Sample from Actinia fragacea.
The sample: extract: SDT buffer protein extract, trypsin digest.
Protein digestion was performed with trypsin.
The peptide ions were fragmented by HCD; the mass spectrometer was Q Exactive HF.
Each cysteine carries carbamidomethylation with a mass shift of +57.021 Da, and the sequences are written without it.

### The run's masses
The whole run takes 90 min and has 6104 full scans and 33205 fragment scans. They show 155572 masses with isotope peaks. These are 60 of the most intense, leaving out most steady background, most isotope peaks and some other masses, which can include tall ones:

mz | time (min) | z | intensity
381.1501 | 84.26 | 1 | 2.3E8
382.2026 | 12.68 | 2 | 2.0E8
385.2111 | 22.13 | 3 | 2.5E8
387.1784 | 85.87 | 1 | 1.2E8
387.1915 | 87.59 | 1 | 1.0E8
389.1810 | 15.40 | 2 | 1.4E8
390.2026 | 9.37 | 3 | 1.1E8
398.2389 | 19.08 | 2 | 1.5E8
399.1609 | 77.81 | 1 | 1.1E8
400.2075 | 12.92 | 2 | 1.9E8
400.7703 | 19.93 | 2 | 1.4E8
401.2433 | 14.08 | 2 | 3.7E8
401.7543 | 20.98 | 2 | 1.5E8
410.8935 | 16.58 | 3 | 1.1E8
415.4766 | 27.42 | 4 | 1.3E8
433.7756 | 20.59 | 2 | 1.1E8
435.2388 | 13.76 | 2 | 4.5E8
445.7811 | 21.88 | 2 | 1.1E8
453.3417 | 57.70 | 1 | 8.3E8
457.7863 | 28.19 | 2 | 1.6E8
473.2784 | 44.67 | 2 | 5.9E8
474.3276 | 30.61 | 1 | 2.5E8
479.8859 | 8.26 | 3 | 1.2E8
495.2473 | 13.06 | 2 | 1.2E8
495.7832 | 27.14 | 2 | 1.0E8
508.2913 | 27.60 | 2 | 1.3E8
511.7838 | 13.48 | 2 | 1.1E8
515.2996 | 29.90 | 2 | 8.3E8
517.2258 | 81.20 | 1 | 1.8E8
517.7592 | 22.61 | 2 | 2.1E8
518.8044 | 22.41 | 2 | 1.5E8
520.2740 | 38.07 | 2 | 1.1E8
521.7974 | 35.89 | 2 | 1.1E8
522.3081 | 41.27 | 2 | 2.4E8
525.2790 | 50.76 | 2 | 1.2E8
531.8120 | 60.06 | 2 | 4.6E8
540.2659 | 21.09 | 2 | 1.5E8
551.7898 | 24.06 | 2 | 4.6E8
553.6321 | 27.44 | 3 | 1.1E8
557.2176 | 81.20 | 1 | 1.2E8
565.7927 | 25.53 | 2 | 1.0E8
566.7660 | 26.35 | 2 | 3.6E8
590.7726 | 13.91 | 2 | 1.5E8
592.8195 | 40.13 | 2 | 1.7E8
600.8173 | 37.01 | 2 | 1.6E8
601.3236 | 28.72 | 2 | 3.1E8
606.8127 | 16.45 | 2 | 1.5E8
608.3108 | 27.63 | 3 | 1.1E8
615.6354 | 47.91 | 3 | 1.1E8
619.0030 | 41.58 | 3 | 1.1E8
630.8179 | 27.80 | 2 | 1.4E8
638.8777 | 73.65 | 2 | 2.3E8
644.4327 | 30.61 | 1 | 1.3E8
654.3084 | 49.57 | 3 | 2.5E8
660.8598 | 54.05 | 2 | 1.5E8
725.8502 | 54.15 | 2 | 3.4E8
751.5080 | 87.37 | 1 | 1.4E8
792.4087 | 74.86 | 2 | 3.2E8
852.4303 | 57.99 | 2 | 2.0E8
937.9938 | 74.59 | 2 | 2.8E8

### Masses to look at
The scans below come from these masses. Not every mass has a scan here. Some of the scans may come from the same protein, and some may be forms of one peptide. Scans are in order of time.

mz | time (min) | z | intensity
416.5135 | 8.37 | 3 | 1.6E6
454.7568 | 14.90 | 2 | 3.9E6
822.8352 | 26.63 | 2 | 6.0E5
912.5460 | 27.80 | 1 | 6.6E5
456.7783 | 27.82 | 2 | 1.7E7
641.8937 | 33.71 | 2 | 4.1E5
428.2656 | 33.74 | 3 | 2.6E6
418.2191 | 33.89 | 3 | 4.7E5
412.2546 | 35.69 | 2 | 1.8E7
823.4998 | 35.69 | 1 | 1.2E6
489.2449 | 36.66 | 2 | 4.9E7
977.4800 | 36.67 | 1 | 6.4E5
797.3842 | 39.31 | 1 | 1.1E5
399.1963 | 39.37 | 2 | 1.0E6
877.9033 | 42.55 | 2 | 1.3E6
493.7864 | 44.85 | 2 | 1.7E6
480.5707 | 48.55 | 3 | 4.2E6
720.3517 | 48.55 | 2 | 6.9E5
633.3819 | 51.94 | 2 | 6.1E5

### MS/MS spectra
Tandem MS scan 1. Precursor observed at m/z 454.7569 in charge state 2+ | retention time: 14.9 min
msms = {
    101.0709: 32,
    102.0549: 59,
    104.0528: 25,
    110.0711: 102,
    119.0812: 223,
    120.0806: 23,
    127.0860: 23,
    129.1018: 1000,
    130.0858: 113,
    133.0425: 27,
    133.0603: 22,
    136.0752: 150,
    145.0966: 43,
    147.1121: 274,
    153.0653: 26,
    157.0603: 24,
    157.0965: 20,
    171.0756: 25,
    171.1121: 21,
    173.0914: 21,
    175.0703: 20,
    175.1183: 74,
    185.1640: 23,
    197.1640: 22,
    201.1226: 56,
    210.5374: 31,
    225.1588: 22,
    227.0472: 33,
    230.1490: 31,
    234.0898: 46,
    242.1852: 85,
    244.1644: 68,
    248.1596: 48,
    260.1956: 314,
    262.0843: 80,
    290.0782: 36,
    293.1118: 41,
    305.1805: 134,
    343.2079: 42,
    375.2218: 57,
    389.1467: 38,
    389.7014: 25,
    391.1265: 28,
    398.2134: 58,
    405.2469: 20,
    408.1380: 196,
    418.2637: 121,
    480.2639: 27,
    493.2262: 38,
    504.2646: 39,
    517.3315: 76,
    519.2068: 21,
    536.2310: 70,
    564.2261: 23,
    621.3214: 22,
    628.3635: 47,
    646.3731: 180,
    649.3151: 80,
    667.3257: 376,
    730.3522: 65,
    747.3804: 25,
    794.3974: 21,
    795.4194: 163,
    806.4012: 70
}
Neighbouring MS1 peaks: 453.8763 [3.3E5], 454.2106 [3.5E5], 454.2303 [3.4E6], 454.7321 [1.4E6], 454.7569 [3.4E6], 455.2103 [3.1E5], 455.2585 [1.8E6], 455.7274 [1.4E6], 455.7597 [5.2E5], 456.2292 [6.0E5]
Top hit: IKYEDIK [0.90]
Protein: Guanylate cyclase (LOC116296150, A0A6P8HXB2, Actinia tenebrosa)
Matched peaks: 129.1018 (y1-18), 667.3257 (y5), 260.1956 (y2), 147.1121 (y1), 408.1380 (int YED), 795.4194 (y6), 136.0752 (Y immonium), 130.0858 (y1-17), 242.1852 (b2), 649.3151 (b5), 536.2310 (int KYED), 102.0549 (E immonium), 398.2134 (y6^2+), 375.2218 (y3), 504.2646 (y4), 389.7014 (y6-17^2+), 621.3214 (a5), 225.1588 (b2-17), 405.2469 (b3)
Apparently also in the isolation window: TCEVLGTK/2 at m/z 454.23, with 248.1596 (y2), 262.0843 (b2), 305.1805 (y3), 391.1265 (b3), 418.2637 (y4), 517.3315 (y5), 646.3731 (y6), 806.4012 (y7)

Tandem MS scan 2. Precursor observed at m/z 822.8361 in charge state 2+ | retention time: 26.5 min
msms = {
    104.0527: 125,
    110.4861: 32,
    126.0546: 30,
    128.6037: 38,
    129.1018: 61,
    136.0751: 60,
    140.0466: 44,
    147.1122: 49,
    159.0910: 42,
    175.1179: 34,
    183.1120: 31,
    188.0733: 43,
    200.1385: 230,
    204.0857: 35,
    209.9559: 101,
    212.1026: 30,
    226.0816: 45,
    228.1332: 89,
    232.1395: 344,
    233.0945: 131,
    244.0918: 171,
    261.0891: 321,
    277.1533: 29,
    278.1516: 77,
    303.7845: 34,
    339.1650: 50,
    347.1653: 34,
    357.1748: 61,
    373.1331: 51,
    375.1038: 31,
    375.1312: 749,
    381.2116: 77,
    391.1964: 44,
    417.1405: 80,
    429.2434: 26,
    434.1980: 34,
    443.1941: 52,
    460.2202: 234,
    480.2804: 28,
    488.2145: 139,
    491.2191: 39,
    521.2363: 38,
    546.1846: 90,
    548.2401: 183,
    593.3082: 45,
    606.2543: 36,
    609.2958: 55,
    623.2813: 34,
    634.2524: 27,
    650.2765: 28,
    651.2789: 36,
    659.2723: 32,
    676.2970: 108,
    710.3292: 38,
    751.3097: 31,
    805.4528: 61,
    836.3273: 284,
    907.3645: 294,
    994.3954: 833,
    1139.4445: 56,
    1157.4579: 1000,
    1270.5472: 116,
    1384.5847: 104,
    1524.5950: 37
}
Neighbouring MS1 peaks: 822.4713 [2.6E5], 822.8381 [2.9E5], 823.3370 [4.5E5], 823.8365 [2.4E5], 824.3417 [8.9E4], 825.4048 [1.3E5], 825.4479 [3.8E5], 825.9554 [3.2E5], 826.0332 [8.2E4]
Top hit: MENIYSACQGGSDGR [0.99]
Protein: Guanylate cyclase (LOC116296150, A0A6P8HXB2, Actinia tenebrosa)
Matched peaks: 1157.4579 (y11), 994.3954 (y10), 375.1312 (b3), 232.1395 (y2), 261.0891 (b2), 907.3645 (y9), 836.3273 (y8), 460.2202 (a4), 200.1385 (int NI-28), 548.2401 (y6), 244.0918 (int EN), 488.2145 (b4), 233.0945 (a2), 104.0527 (M immonium), 1270.5472 (y12), 676.2970 (y7), 1384.5847 (y13), 228.1332 (int NI), 357.1748 (int ENI), 136.0751 (Y immonium), 1139.4445 (y11-18), 339.1650 (int ENI-18), 226.0816 (int EN-18), 391.1964 (int NIY), 491.2191 (y5), 651.2789 (b5), 175.1179 (y1), 347.1653 (y3), 434.1980 (y4), 623.2813 (a5), 659.2723 (y7-17), 277.1533 (int IY), 634.2524 (b5-17)

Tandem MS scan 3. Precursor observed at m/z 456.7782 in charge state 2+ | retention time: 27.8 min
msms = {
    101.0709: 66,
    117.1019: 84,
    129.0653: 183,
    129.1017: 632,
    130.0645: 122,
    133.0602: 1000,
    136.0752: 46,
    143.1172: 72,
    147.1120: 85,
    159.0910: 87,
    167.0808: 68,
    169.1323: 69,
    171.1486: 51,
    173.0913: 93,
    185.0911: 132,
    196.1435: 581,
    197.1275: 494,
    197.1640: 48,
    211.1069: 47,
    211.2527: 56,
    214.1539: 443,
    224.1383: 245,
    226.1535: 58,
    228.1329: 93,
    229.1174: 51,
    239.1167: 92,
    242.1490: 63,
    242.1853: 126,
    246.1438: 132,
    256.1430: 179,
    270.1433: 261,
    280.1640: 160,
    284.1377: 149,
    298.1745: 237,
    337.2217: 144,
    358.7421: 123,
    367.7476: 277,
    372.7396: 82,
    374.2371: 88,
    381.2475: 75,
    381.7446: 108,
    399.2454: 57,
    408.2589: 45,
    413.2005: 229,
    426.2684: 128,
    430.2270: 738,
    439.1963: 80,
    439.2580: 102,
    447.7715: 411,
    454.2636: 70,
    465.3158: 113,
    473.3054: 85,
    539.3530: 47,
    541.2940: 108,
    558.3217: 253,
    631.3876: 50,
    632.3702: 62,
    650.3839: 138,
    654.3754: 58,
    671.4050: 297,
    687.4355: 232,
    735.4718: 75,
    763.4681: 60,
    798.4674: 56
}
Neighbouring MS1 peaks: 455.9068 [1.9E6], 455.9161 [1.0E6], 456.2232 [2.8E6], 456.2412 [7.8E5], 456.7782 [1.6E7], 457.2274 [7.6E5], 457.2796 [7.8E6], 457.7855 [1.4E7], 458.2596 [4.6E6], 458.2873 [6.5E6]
Top hit: QILKPSLN [0.99]
Protein: Guanylate cyclase (LOC116296150, A0A6P8HXB2, Actinia tenebrosa)
Matched peaks: 133.0602 (y1), 430.2270 (y4), 214.1539 (a2), 447.7715 (precursor-18^2+), 671.4050 (y6), 558.3217 (y5), 224.1383 (b2-18), 298.1745 (int PSL), 413.2005 (y4-17), 280.1640 (int PSL-18), 337.2217 (b3-18), 650.3839 (b6-17), 185.0911 (int PS), 246.1438 (y2), 426.2684 (int LKPS), 242.1853 (int LK), 465.3158 (b4-18), 541.2940 (y5-17), 381.7446 (b7-18^2+), 228.1329 (y2-18), 167.0808 (int PS-18), 101.0709 (a1), 242.1490 (b2), 763.4681 (b7-17), 226.1535 (int KP), 654.3754 (y6-17), 229.1174 (y2-17)

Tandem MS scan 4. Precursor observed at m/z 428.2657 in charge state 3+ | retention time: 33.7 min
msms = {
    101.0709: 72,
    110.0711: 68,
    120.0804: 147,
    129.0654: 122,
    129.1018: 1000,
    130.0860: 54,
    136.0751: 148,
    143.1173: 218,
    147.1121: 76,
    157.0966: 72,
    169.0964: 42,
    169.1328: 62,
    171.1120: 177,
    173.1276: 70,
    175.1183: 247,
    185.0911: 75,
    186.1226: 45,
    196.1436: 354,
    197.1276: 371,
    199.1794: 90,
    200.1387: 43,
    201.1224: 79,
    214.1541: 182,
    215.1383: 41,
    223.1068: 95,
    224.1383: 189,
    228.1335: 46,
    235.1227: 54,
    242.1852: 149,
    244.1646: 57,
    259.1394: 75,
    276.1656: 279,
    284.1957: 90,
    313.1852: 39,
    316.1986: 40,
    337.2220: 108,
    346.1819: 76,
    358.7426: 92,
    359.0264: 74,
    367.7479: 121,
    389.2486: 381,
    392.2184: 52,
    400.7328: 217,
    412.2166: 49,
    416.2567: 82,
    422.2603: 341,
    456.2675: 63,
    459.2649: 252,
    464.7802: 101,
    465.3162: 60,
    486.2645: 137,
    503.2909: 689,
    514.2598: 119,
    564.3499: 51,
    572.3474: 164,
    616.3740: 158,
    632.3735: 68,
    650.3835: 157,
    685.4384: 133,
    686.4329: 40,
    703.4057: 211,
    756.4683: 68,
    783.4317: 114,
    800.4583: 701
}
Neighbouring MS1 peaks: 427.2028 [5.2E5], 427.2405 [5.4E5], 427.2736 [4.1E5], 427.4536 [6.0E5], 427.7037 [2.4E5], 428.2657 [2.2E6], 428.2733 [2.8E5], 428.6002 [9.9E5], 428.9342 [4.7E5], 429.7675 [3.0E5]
Compared with scan 3, this peptide measures about 370.23 Da heavier. Shifted by that mass: that scan's y1 to 503.2909 (y4 here), y2 to 616.3740 (y5 here), y4 to 800.4583 (y7 here).
Top hit: QILKPSLNLTR [0.99]
Protein: Guanylate cyclase (LOC116296150, A0A6P8HXB2, Actinia tenebrosa)
Matched peaks: 800.4583 (y7), 503.2909 (y4), 389.2486 (y3), 197.1276 (int LT-18), 422.2603 (precursor-18^3+), 276.1656 (y2), 175.1183 (y1), 400.7328 (y7^2+), 703.4057 (y6), 224.1383 (b2-18), 214.1541 (a2), 616.3740 (y5), 650.3835 (b6-17), 242.1852 (int LK), 486.2645 (y4-17), 783.4317 (y7-17), 337.2220 (b3-18), 464.7802 (y8^2+), 201.1224 (int SL), 259.1394 (y2-17), 185.0911 (int PS), 157.0966 (int PS-28), 101.0709 (a1), 173.1276 (int SL-28), 456.2675 (y8-17^2+), 465.3162 (b4-18), 392.2184 (y7-17^2+), 412.2166 (int PSLN), 228.1335 (int LN), 186.1226 (y3-18^2+), 200.1387 (int LN-28), 215.1383 (int LT), 313.1852 (int KPS)

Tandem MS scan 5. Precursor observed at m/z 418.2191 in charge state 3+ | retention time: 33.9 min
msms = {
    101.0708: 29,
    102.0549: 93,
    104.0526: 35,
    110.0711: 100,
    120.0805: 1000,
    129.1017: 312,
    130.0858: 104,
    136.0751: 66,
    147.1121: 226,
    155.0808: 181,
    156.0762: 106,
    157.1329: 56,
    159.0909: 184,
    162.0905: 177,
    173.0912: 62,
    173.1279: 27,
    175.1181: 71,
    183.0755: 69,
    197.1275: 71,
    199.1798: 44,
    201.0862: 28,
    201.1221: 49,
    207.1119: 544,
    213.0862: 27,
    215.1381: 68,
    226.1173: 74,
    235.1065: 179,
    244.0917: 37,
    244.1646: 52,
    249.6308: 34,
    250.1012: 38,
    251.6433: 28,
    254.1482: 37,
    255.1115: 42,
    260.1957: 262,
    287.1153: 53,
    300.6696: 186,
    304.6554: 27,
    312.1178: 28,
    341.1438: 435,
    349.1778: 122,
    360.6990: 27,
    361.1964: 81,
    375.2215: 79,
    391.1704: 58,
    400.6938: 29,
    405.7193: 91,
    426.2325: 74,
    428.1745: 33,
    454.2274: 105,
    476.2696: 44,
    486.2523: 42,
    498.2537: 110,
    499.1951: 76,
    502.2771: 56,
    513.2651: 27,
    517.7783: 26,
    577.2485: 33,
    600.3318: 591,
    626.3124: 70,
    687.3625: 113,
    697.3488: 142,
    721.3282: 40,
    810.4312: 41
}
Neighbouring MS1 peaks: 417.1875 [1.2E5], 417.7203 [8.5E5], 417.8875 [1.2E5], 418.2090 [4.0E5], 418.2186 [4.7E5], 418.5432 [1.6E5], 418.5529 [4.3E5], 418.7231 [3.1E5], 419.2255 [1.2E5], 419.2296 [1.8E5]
Top hit: EAELLAQHWR [0.99]
Protein: Guanylate cyclase (LOC116296150, A0A6P8HXB2, Actinia tenebrosa)
Matched peaks: 159.0909 (W immonium), 697.3488 (y5), 349.1778 (y5^2+), 498.2537 (y3), 110.0711 (H immonium), 102.0549 (a1), 405.7193 (y6^2+), 361.1964 (y2), 175.1181 (y1), 626.3124 (y4), 183.0755 (b2-18), 173.0912 (a2), 810.4312 (y6), 249.6308 (y3^2+), 101.0708 (Q immonium), 312.1178 (b3-18), 201.0862 (b2), 517.7783 (y8-18^2+)

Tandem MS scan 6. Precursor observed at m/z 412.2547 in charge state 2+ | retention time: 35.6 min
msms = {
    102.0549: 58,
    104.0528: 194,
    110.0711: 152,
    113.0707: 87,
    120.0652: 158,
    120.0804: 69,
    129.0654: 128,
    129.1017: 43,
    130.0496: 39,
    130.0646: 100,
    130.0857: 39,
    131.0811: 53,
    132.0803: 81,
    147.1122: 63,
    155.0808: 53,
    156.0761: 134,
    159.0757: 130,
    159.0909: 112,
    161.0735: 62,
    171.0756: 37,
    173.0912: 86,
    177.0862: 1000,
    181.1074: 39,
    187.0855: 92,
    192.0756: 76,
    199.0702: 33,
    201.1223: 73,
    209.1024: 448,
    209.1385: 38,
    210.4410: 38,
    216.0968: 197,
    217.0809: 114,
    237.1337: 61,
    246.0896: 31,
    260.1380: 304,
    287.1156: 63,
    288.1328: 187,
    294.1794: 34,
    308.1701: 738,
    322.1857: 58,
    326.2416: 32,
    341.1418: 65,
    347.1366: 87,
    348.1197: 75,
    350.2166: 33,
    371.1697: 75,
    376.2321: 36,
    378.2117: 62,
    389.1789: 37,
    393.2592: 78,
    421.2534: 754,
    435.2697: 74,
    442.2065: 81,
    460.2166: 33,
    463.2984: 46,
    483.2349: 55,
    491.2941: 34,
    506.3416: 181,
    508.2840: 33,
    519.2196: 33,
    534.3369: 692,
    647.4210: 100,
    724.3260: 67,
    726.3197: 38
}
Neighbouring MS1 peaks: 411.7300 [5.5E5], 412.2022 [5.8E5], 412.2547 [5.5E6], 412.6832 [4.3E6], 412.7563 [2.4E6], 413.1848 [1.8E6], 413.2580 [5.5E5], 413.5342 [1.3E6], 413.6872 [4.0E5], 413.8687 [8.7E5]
Top hit: AHVILISA [0.95]
Protein: Guanylate cyclase (LOC116296150, A0A6P8HXB2, Actinia tenebrosa)
Matched peaks: 177.0862 (y2), 421.2534 (b4), 308.1701 (b3), 534.3369 (b5), 209.1024 (b2), 506.3416 (a5), 110.0711 (H immonium), 159.0757 (y2-18), 647.4210 (b6), 393.2592 (a4), 201.1223 (int IS), 237.1337 (int HV), 463.2984 (int HVIL), 181.1074 (a2), 209.1385 (int HV-28), 350.2166 (int HVI), 326.2416 (int VIL)

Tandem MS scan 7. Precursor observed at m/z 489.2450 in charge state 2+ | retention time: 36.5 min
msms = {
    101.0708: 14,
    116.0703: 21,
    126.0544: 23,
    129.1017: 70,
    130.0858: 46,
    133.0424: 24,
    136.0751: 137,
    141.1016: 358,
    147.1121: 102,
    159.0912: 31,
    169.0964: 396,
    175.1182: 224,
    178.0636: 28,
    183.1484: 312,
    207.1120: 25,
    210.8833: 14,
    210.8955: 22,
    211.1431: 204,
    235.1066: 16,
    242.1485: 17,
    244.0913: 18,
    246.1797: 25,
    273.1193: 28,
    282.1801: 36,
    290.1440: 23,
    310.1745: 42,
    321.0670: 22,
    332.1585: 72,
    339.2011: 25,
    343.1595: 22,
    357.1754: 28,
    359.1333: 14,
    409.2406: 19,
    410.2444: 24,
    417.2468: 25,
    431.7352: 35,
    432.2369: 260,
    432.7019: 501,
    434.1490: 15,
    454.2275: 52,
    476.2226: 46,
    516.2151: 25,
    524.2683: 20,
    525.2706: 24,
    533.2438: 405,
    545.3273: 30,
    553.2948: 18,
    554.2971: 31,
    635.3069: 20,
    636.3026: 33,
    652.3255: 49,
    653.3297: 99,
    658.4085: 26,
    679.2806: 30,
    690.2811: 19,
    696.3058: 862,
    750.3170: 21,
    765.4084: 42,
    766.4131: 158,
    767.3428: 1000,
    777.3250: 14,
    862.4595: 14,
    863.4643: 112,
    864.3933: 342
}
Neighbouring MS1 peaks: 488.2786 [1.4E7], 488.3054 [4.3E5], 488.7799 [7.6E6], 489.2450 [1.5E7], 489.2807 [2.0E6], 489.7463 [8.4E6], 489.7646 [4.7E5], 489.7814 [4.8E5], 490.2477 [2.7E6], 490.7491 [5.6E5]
Top hit: LPAYGWDR [0.99]
Protein: Guanylate cyclase (LOC116296150, A0A6P8HXB2, Actinia tenebrosa)
Matched peaks: 767.3428 (y6), 696.3058 (y5), 432.7019 (y7^2+), 533.2438 (y4), 169.0964 (int PA), 141.1016 (int PA-28), 864.3933 (y7), 183.1484 (a2), 175.1182 (y1), 211.1431 (b2), 136.0751 (Y immonium), 332.1585 (int PAY), 476.2226 (y3), 282.1801 (b3), 159.0912 (W immonium), 679.2806 (y5-17), 273.1193 (y2-17), 207.1120 (int AY-28), 516.2151 (y4-17), 290.1440 (y2), 750.3170 (y6-17), 690.2811 (int PAYGWD), 235.1066 (int AY), 359.1333 (int GWD)

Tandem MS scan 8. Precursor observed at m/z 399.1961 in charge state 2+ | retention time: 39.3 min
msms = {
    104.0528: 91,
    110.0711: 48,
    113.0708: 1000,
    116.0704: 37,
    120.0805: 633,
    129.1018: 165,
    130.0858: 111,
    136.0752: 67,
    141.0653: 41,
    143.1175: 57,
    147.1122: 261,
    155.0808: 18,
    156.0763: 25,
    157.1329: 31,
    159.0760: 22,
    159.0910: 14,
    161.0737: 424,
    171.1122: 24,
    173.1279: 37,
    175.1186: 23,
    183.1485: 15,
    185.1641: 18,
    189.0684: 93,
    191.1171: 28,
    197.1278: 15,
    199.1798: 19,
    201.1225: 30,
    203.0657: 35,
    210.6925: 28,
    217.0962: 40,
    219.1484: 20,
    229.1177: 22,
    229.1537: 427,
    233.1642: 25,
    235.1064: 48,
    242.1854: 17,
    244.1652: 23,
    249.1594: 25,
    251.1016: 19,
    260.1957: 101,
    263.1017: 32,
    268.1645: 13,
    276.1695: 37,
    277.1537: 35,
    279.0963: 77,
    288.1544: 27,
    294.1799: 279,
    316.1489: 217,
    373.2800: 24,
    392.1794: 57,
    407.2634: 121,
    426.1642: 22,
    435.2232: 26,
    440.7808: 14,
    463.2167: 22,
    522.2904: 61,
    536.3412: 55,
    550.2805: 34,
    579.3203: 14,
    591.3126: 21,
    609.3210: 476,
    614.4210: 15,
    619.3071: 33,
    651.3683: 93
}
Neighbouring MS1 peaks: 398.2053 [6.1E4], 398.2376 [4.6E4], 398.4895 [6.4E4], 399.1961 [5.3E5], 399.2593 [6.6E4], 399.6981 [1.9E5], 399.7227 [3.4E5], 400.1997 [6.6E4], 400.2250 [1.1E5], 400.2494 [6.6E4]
Top hit: GMSDLFK [0.99]
Protein: Guanylate cyclase (LOC116296150, A0A6P8HXB2, Actinia tenebrosa)
Matched peaks: 120.0805 (F immonium), 609.3210 (y5), 161.0737 (a2), 294.1799 (y2), 147.1122 (y1), 316.1489 (int SDL), 129.1018 (y1-18), 407.2634 (y3), 130.0858 (y1-17), 189.0684 (b2), 104.0528 (M immonium), 522.2904 (y4), 276.1695 (y2-18), 203.0657 (int SD), 277.1537 (y2-17), 201.1225 (int DL-28), 229.1177 (int DL), 463.2167 (int SDLF), 591.3126 (y5-18)

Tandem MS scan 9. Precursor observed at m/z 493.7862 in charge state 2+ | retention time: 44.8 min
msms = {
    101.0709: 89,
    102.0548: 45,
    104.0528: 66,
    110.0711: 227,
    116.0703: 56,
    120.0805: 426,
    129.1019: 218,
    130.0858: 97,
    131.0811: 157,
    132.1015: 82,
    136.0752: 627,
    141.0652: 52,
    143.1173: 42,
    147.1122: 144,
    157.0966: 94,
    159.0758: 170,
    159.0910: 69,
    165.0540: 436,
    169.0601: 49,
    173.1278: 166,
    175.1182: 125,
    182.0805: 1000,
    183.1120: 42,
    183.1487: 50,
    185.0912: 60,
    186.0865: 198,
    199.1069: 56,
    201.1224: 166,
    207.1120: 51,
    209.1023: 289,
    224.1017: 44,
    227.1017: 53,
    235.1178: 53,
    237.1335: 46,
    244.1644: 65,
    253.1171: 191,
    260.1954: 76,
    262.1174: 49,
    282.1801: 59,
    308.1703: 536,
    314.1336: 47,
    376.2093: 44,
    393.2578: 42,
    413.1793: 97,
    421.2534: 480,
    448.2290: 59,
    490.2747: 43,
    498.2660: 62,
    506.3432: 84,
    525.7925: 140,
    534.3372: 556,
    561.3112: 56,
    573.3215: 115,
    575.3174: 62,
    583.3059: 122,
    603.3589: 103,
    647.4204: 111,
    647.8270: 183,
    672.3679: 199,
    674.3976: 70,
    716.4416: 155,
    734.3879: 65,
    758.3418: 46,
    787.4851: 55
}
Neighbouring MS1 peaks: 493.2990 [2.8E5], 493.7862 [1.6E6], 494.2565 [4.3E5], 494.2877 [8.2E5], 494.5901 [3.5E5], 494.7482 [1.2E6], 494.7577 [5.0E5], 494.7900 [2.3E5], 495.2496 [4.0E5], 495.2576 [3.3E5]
Relative to scan 6, the neutral mass is about 163.06 Da heavier. Shared peaks include that scan's b2, b3, b4, b5 and b6.
Top hit: AHVILISAY [0.99]
Protein: Guanylate cyclase (LOC116296150, A0A6P8HXB2, Actinia tenebrosa)
Matched peaks: 182.0805 (y1), 136.0752 (Y immonium), 534.3372 (b5), 308.1703 (b3), 421.2534 (b4), 209.1023 (b2), 110.0711 (H immonium), 253.1171 (y2), 159.0758 (int SA), 173.1278 (int IS-28), 201.1224 (int IS), 131.0811 (int SA-28), 716.4416 (b7-18), 647.4204 (b6), 506.3432 (a5), 787.4851 (b8-18), 141.0652 (int SA-18), 237.1335 (int HV), 183.1120 (int IS-18), 393.2578 (a4)

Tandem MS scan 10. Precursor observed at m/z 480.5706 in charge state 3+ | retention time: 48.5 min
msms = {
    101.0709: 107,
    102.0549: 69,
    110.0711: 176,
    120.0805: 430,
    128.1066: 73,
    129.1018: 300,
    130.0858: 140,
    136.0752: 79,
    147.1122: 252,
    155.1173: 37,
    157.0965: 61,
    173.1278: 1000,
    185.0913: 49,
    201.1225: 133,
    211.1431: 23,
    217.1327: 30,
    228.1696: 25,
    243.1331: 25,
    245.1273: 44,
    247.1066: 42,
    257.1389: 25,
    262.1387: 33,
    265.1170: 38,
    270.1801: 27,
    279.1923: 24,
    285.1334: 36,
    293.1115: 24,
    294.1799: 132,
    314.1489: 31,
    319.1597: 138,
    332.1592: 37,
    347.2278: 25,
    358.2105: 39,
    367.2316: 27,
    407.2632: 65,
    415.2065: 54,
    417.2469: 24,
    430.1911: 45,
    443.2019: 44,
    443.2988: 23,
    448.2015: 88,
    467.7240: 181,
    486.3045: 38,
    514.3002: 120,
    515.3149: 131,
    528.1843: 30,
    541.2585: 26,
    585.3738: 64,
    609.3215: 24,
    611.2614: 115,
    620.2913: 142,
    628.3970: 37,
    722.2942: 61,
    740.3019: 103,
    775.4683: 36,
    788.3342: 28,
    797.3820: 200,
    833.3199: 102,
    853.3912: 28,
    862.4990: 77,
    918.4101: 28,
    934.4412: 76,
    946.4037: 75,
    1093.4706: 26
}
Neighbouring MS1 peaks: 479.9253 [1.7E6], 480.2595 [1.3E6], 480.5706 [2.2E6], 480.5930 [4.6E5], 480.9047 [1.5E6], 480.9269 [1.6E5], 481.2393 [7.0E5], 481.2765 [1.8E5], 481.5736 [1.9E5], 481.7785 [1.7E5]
Against scan 8, this peptide measures about 642.31 Da heavier. The peaks in common include that scan's y1, y2, y3 and y5.
Top hit: TVGTFHGMSDLFK [0.99]
Protein: Guanylate cyclase (LOC116296150, A0A6P8HXB2, Actinia tenebrosa)
Matched peaks: 173.1278 (a2), 120.0805 (F immonium), 129.1018 (y1-18), 147.1122 (y1), 797.3820 (y7), 467.7240 (y8^2+), 110.0711 (H immonium), 620.2913 (y11^2+), 130.0858 (y1-17), 201.1225 (b2), 294.1799 (y2), 934.4412 (y8), 407.2632 (y3), 157.0965 (int VG), 443.2019 (int GTFH), 285.1334 (int FH), 918.4101 (b9), 541.2585 (y9^2+), 257.1389 (int FH-28), 609.3215 (y5)
Apparently also in the isolation window: VKLPFIEYEGDK/3 at m/z 479.93, with 228.1696 (b2), 262.1387 (y2), 319.1597 (y3), 448.2015 (y4), 585.3738 (b5), 611.2614 (y5), 740.3019 (y6), 853.3912 (y7)

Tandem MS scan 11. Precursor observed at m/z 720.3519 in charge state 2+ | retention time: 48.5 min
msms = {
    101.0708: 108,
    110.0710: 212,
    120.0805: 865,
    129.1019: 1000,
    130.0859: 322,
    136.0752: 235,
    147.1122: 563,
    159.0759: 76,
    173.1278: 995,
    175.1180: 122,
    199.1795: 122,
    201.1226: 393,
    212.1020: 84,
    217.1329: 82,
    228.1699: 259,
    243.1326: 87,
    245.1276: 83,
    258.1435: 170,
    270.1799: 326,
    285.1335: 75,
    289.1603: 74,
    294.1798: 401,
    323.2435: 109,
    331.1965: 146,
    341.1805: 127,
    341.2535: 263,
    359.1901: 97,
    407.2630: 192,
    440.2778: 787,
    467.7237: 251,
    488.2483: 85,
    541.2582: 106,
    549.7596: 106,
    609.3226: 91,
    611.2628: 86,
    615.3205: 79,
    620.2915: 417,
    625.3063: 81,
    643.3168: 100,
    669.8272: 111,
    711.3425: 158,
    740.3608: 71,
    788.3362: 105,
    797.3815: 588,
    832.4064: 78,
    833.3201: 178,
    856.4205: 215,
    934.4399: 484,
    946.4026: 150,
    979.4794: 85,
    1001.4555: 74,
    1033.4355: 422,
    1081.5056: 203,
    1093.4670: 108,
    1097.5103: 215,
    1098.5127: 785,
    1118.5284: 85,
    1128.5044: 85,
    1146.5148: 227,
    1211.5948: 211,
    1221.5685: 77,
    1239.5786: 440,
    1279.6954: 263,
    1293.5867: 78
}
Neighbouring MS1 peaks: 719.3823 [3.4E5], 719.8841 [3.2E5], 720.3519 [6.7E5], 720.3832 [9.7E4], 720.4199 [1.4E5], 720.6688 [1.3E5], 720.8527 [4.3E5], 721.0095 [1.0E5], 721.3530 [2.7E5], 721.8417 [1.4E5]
The same neutral mass as scan 10, at another charge and at about the same time. Recurring here: scan 10's y2, y3, y5, y7, y8, y8^2+, y9^2+ and y11^2+.
Top hit: TVGTFHGMSDLFK [0.99]
Protein: Guanylate cyclase (LOC116296150, A0A6P8HXB2, Actinia tenebrosa)
Matched peaks: 129.1019 (y1-18), 173.1278 (a2), 120.0805 (F immonium), 797.3815 (y7), 147.1122 (y1), 934.4399 (y8), 1239.5786 (y11), 1033.4355 (b10), 620.2915 (y11^2+), 294.1798 (y2), 201.1226 (b2), 130.0859 (y1-17), 467.7237 (y8^2+), 1146.5148 (b11), 110.0710 (H immonium), 1081.5056 (y9), 407.2630 (y3), 258.1435 (b3), 711.3425 (precursor-18^2+), 331.1965 (a4), 341.1805 (b4-18), 669.8272 (y12^2+), 541.2582 (y9^2+), 643.3168 (b6), 359.1901 (b4), 609.3226 (y5), 1118.5284 (a11), 488.2483 (b5-18), 1128.5044 (b11-18), 625.3063 (b6-18), 615.3205 (a6), 1293.5867 (b12), 1221.5685 (y11-18), 159.0759 (int GT), 285.1335 (int FH), 740.3608 (y6)

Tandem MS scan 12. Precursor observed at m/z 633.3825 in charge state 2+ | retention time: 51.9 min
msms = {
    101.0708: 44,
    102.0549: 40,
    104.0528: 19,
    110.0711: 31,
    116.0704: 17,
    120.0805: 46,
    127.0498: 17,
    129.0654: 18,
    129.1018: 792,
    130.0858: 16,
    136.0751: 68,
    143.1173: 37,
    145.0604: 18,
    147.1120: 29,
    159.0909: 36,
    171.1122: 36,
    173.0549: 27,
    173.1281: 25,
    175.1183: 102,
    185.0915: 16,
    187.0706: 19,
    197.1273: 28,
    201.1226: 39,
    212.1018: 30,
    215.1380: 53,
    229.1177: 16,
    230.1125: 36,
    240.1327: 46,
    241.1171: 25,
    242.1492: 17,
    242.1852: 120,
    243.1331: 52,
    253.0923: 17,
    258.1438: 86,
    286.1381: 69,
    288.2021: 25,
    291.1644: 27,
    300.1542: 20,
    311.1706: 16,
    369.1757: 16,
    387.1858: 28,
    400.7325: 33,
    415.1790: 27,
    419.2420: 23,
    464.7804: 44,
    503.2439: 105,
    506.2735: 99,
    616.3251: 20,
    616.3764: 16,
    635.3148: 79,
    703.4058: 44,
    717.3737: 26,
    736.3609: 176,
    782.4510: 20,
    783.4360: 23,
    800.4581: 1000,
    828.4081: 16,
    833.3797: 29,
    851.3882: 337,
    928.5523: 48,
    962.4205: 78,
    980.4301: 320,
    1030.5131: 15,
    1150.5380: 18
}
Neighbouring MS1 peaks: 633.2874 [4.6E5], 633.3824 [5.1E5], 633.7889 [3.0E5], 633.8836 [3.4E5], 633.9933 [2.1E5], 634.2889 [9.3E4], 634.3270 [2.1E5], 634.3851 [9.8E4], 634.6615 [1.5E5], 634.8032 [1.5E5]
Relative to scan 4, this peptide measures about 17.02 Da lighter. Shared peaks include scan 4's y1, y5, y6, y7, y7^2+ and y8^2+.
Top hit: (pyro)-QILKPSLNLTR [0.99]
Protein: Guanylate cyclase (LOC116296150, A0A6P8HXB2, Actinia tenebrosa)
Matched peaks: 800.4581 (y7), 175.1183 (y1), 928.5523 (y8), 703.4058 (y6), 464.7804 (y8^2+), 101.0708 (Q immonium), 400.7325 (y7^2+), 197.1273 (a2), 783.4360 (y7-17), 782.4510 (y7-18), 616.3764 (y5)

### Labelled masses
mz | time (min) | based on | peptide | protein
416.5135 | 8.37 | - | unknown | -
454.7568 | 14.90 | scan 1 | IKYEDIK | Guanylate cyclase (A0A6P8HXB2)
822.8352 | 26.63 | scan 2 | MENIYSACQGGSDGR | Guanylate cyclase (A0A6P8HXB2)
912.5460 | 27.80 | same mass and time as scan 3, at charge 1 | QILKPSLN | Guanylate cyclase (A0A6P8HXB2)
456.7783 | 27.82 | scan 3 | QILKPSLN | Guanylate cyclase (A0A6P8HXB2)
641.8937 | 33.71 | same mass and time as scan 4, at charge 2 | QILKPSLNLTR | Guanylate cyclase (A0A6P8HXB2)
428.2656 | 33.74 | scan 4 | QILKPSLNLTR | Guanylate cyclase (A0A6P8HXB2)
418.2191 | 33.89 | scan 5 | EAELLAQHWR | Guanylate cyclase (A0A6P8HXB2)
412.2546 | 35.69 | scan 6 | AHVILISA | Guanylate cyclase (A0A6P8HXB2)
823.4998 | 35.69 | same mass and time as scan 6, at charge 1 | AHVILISA | Guanylate cyclase (A0A6P8HXB2)
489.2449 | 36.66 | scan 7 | LPAYGWDR | Guanylate cyclase (A0A6P8HXB2)
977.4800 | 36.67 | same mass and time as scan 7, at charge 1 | LPAYGWDR | Guanylate cyclase (A0A6P8HXB2)
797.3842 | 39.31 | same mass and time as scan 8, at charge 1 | GMSDLFK | Guanylate cyclase (A0A6P8HXB2)
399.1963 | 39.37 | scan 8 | GMSDLFK | Guanylate cyclase (A0A6P8HXB2)
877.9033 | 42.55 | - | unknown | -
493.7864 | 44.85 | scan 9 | AHVILISAY | Guanylate cyclase (A0A6P8HXB2)
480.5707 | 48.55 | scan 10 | TVGTFHGMSDLFK | Guanylate cyclase (A0A6P8HXB2)
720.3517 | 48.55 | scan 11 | TVGTFHGMSDLFK | Guanylate cyclase (A0A6P8HXB2)
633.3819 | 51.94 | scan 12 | (pyro)-QILKPSLNLTR | Guanylate cyclase (A0A6P8HXB2)

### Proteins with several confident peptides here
- Scans 1, 2, 3, 4, 5, 6, 7, 8, 9, 10, 11 and 12: 10 peptides of Guanylate cyclase (LOC116296150, A0A6P8HXB2, Actinia tenebrosa). These scans cover residues 161-173, 176-183, 240-248, 274-288, 492-508 and 557-567 of its 1067 residues.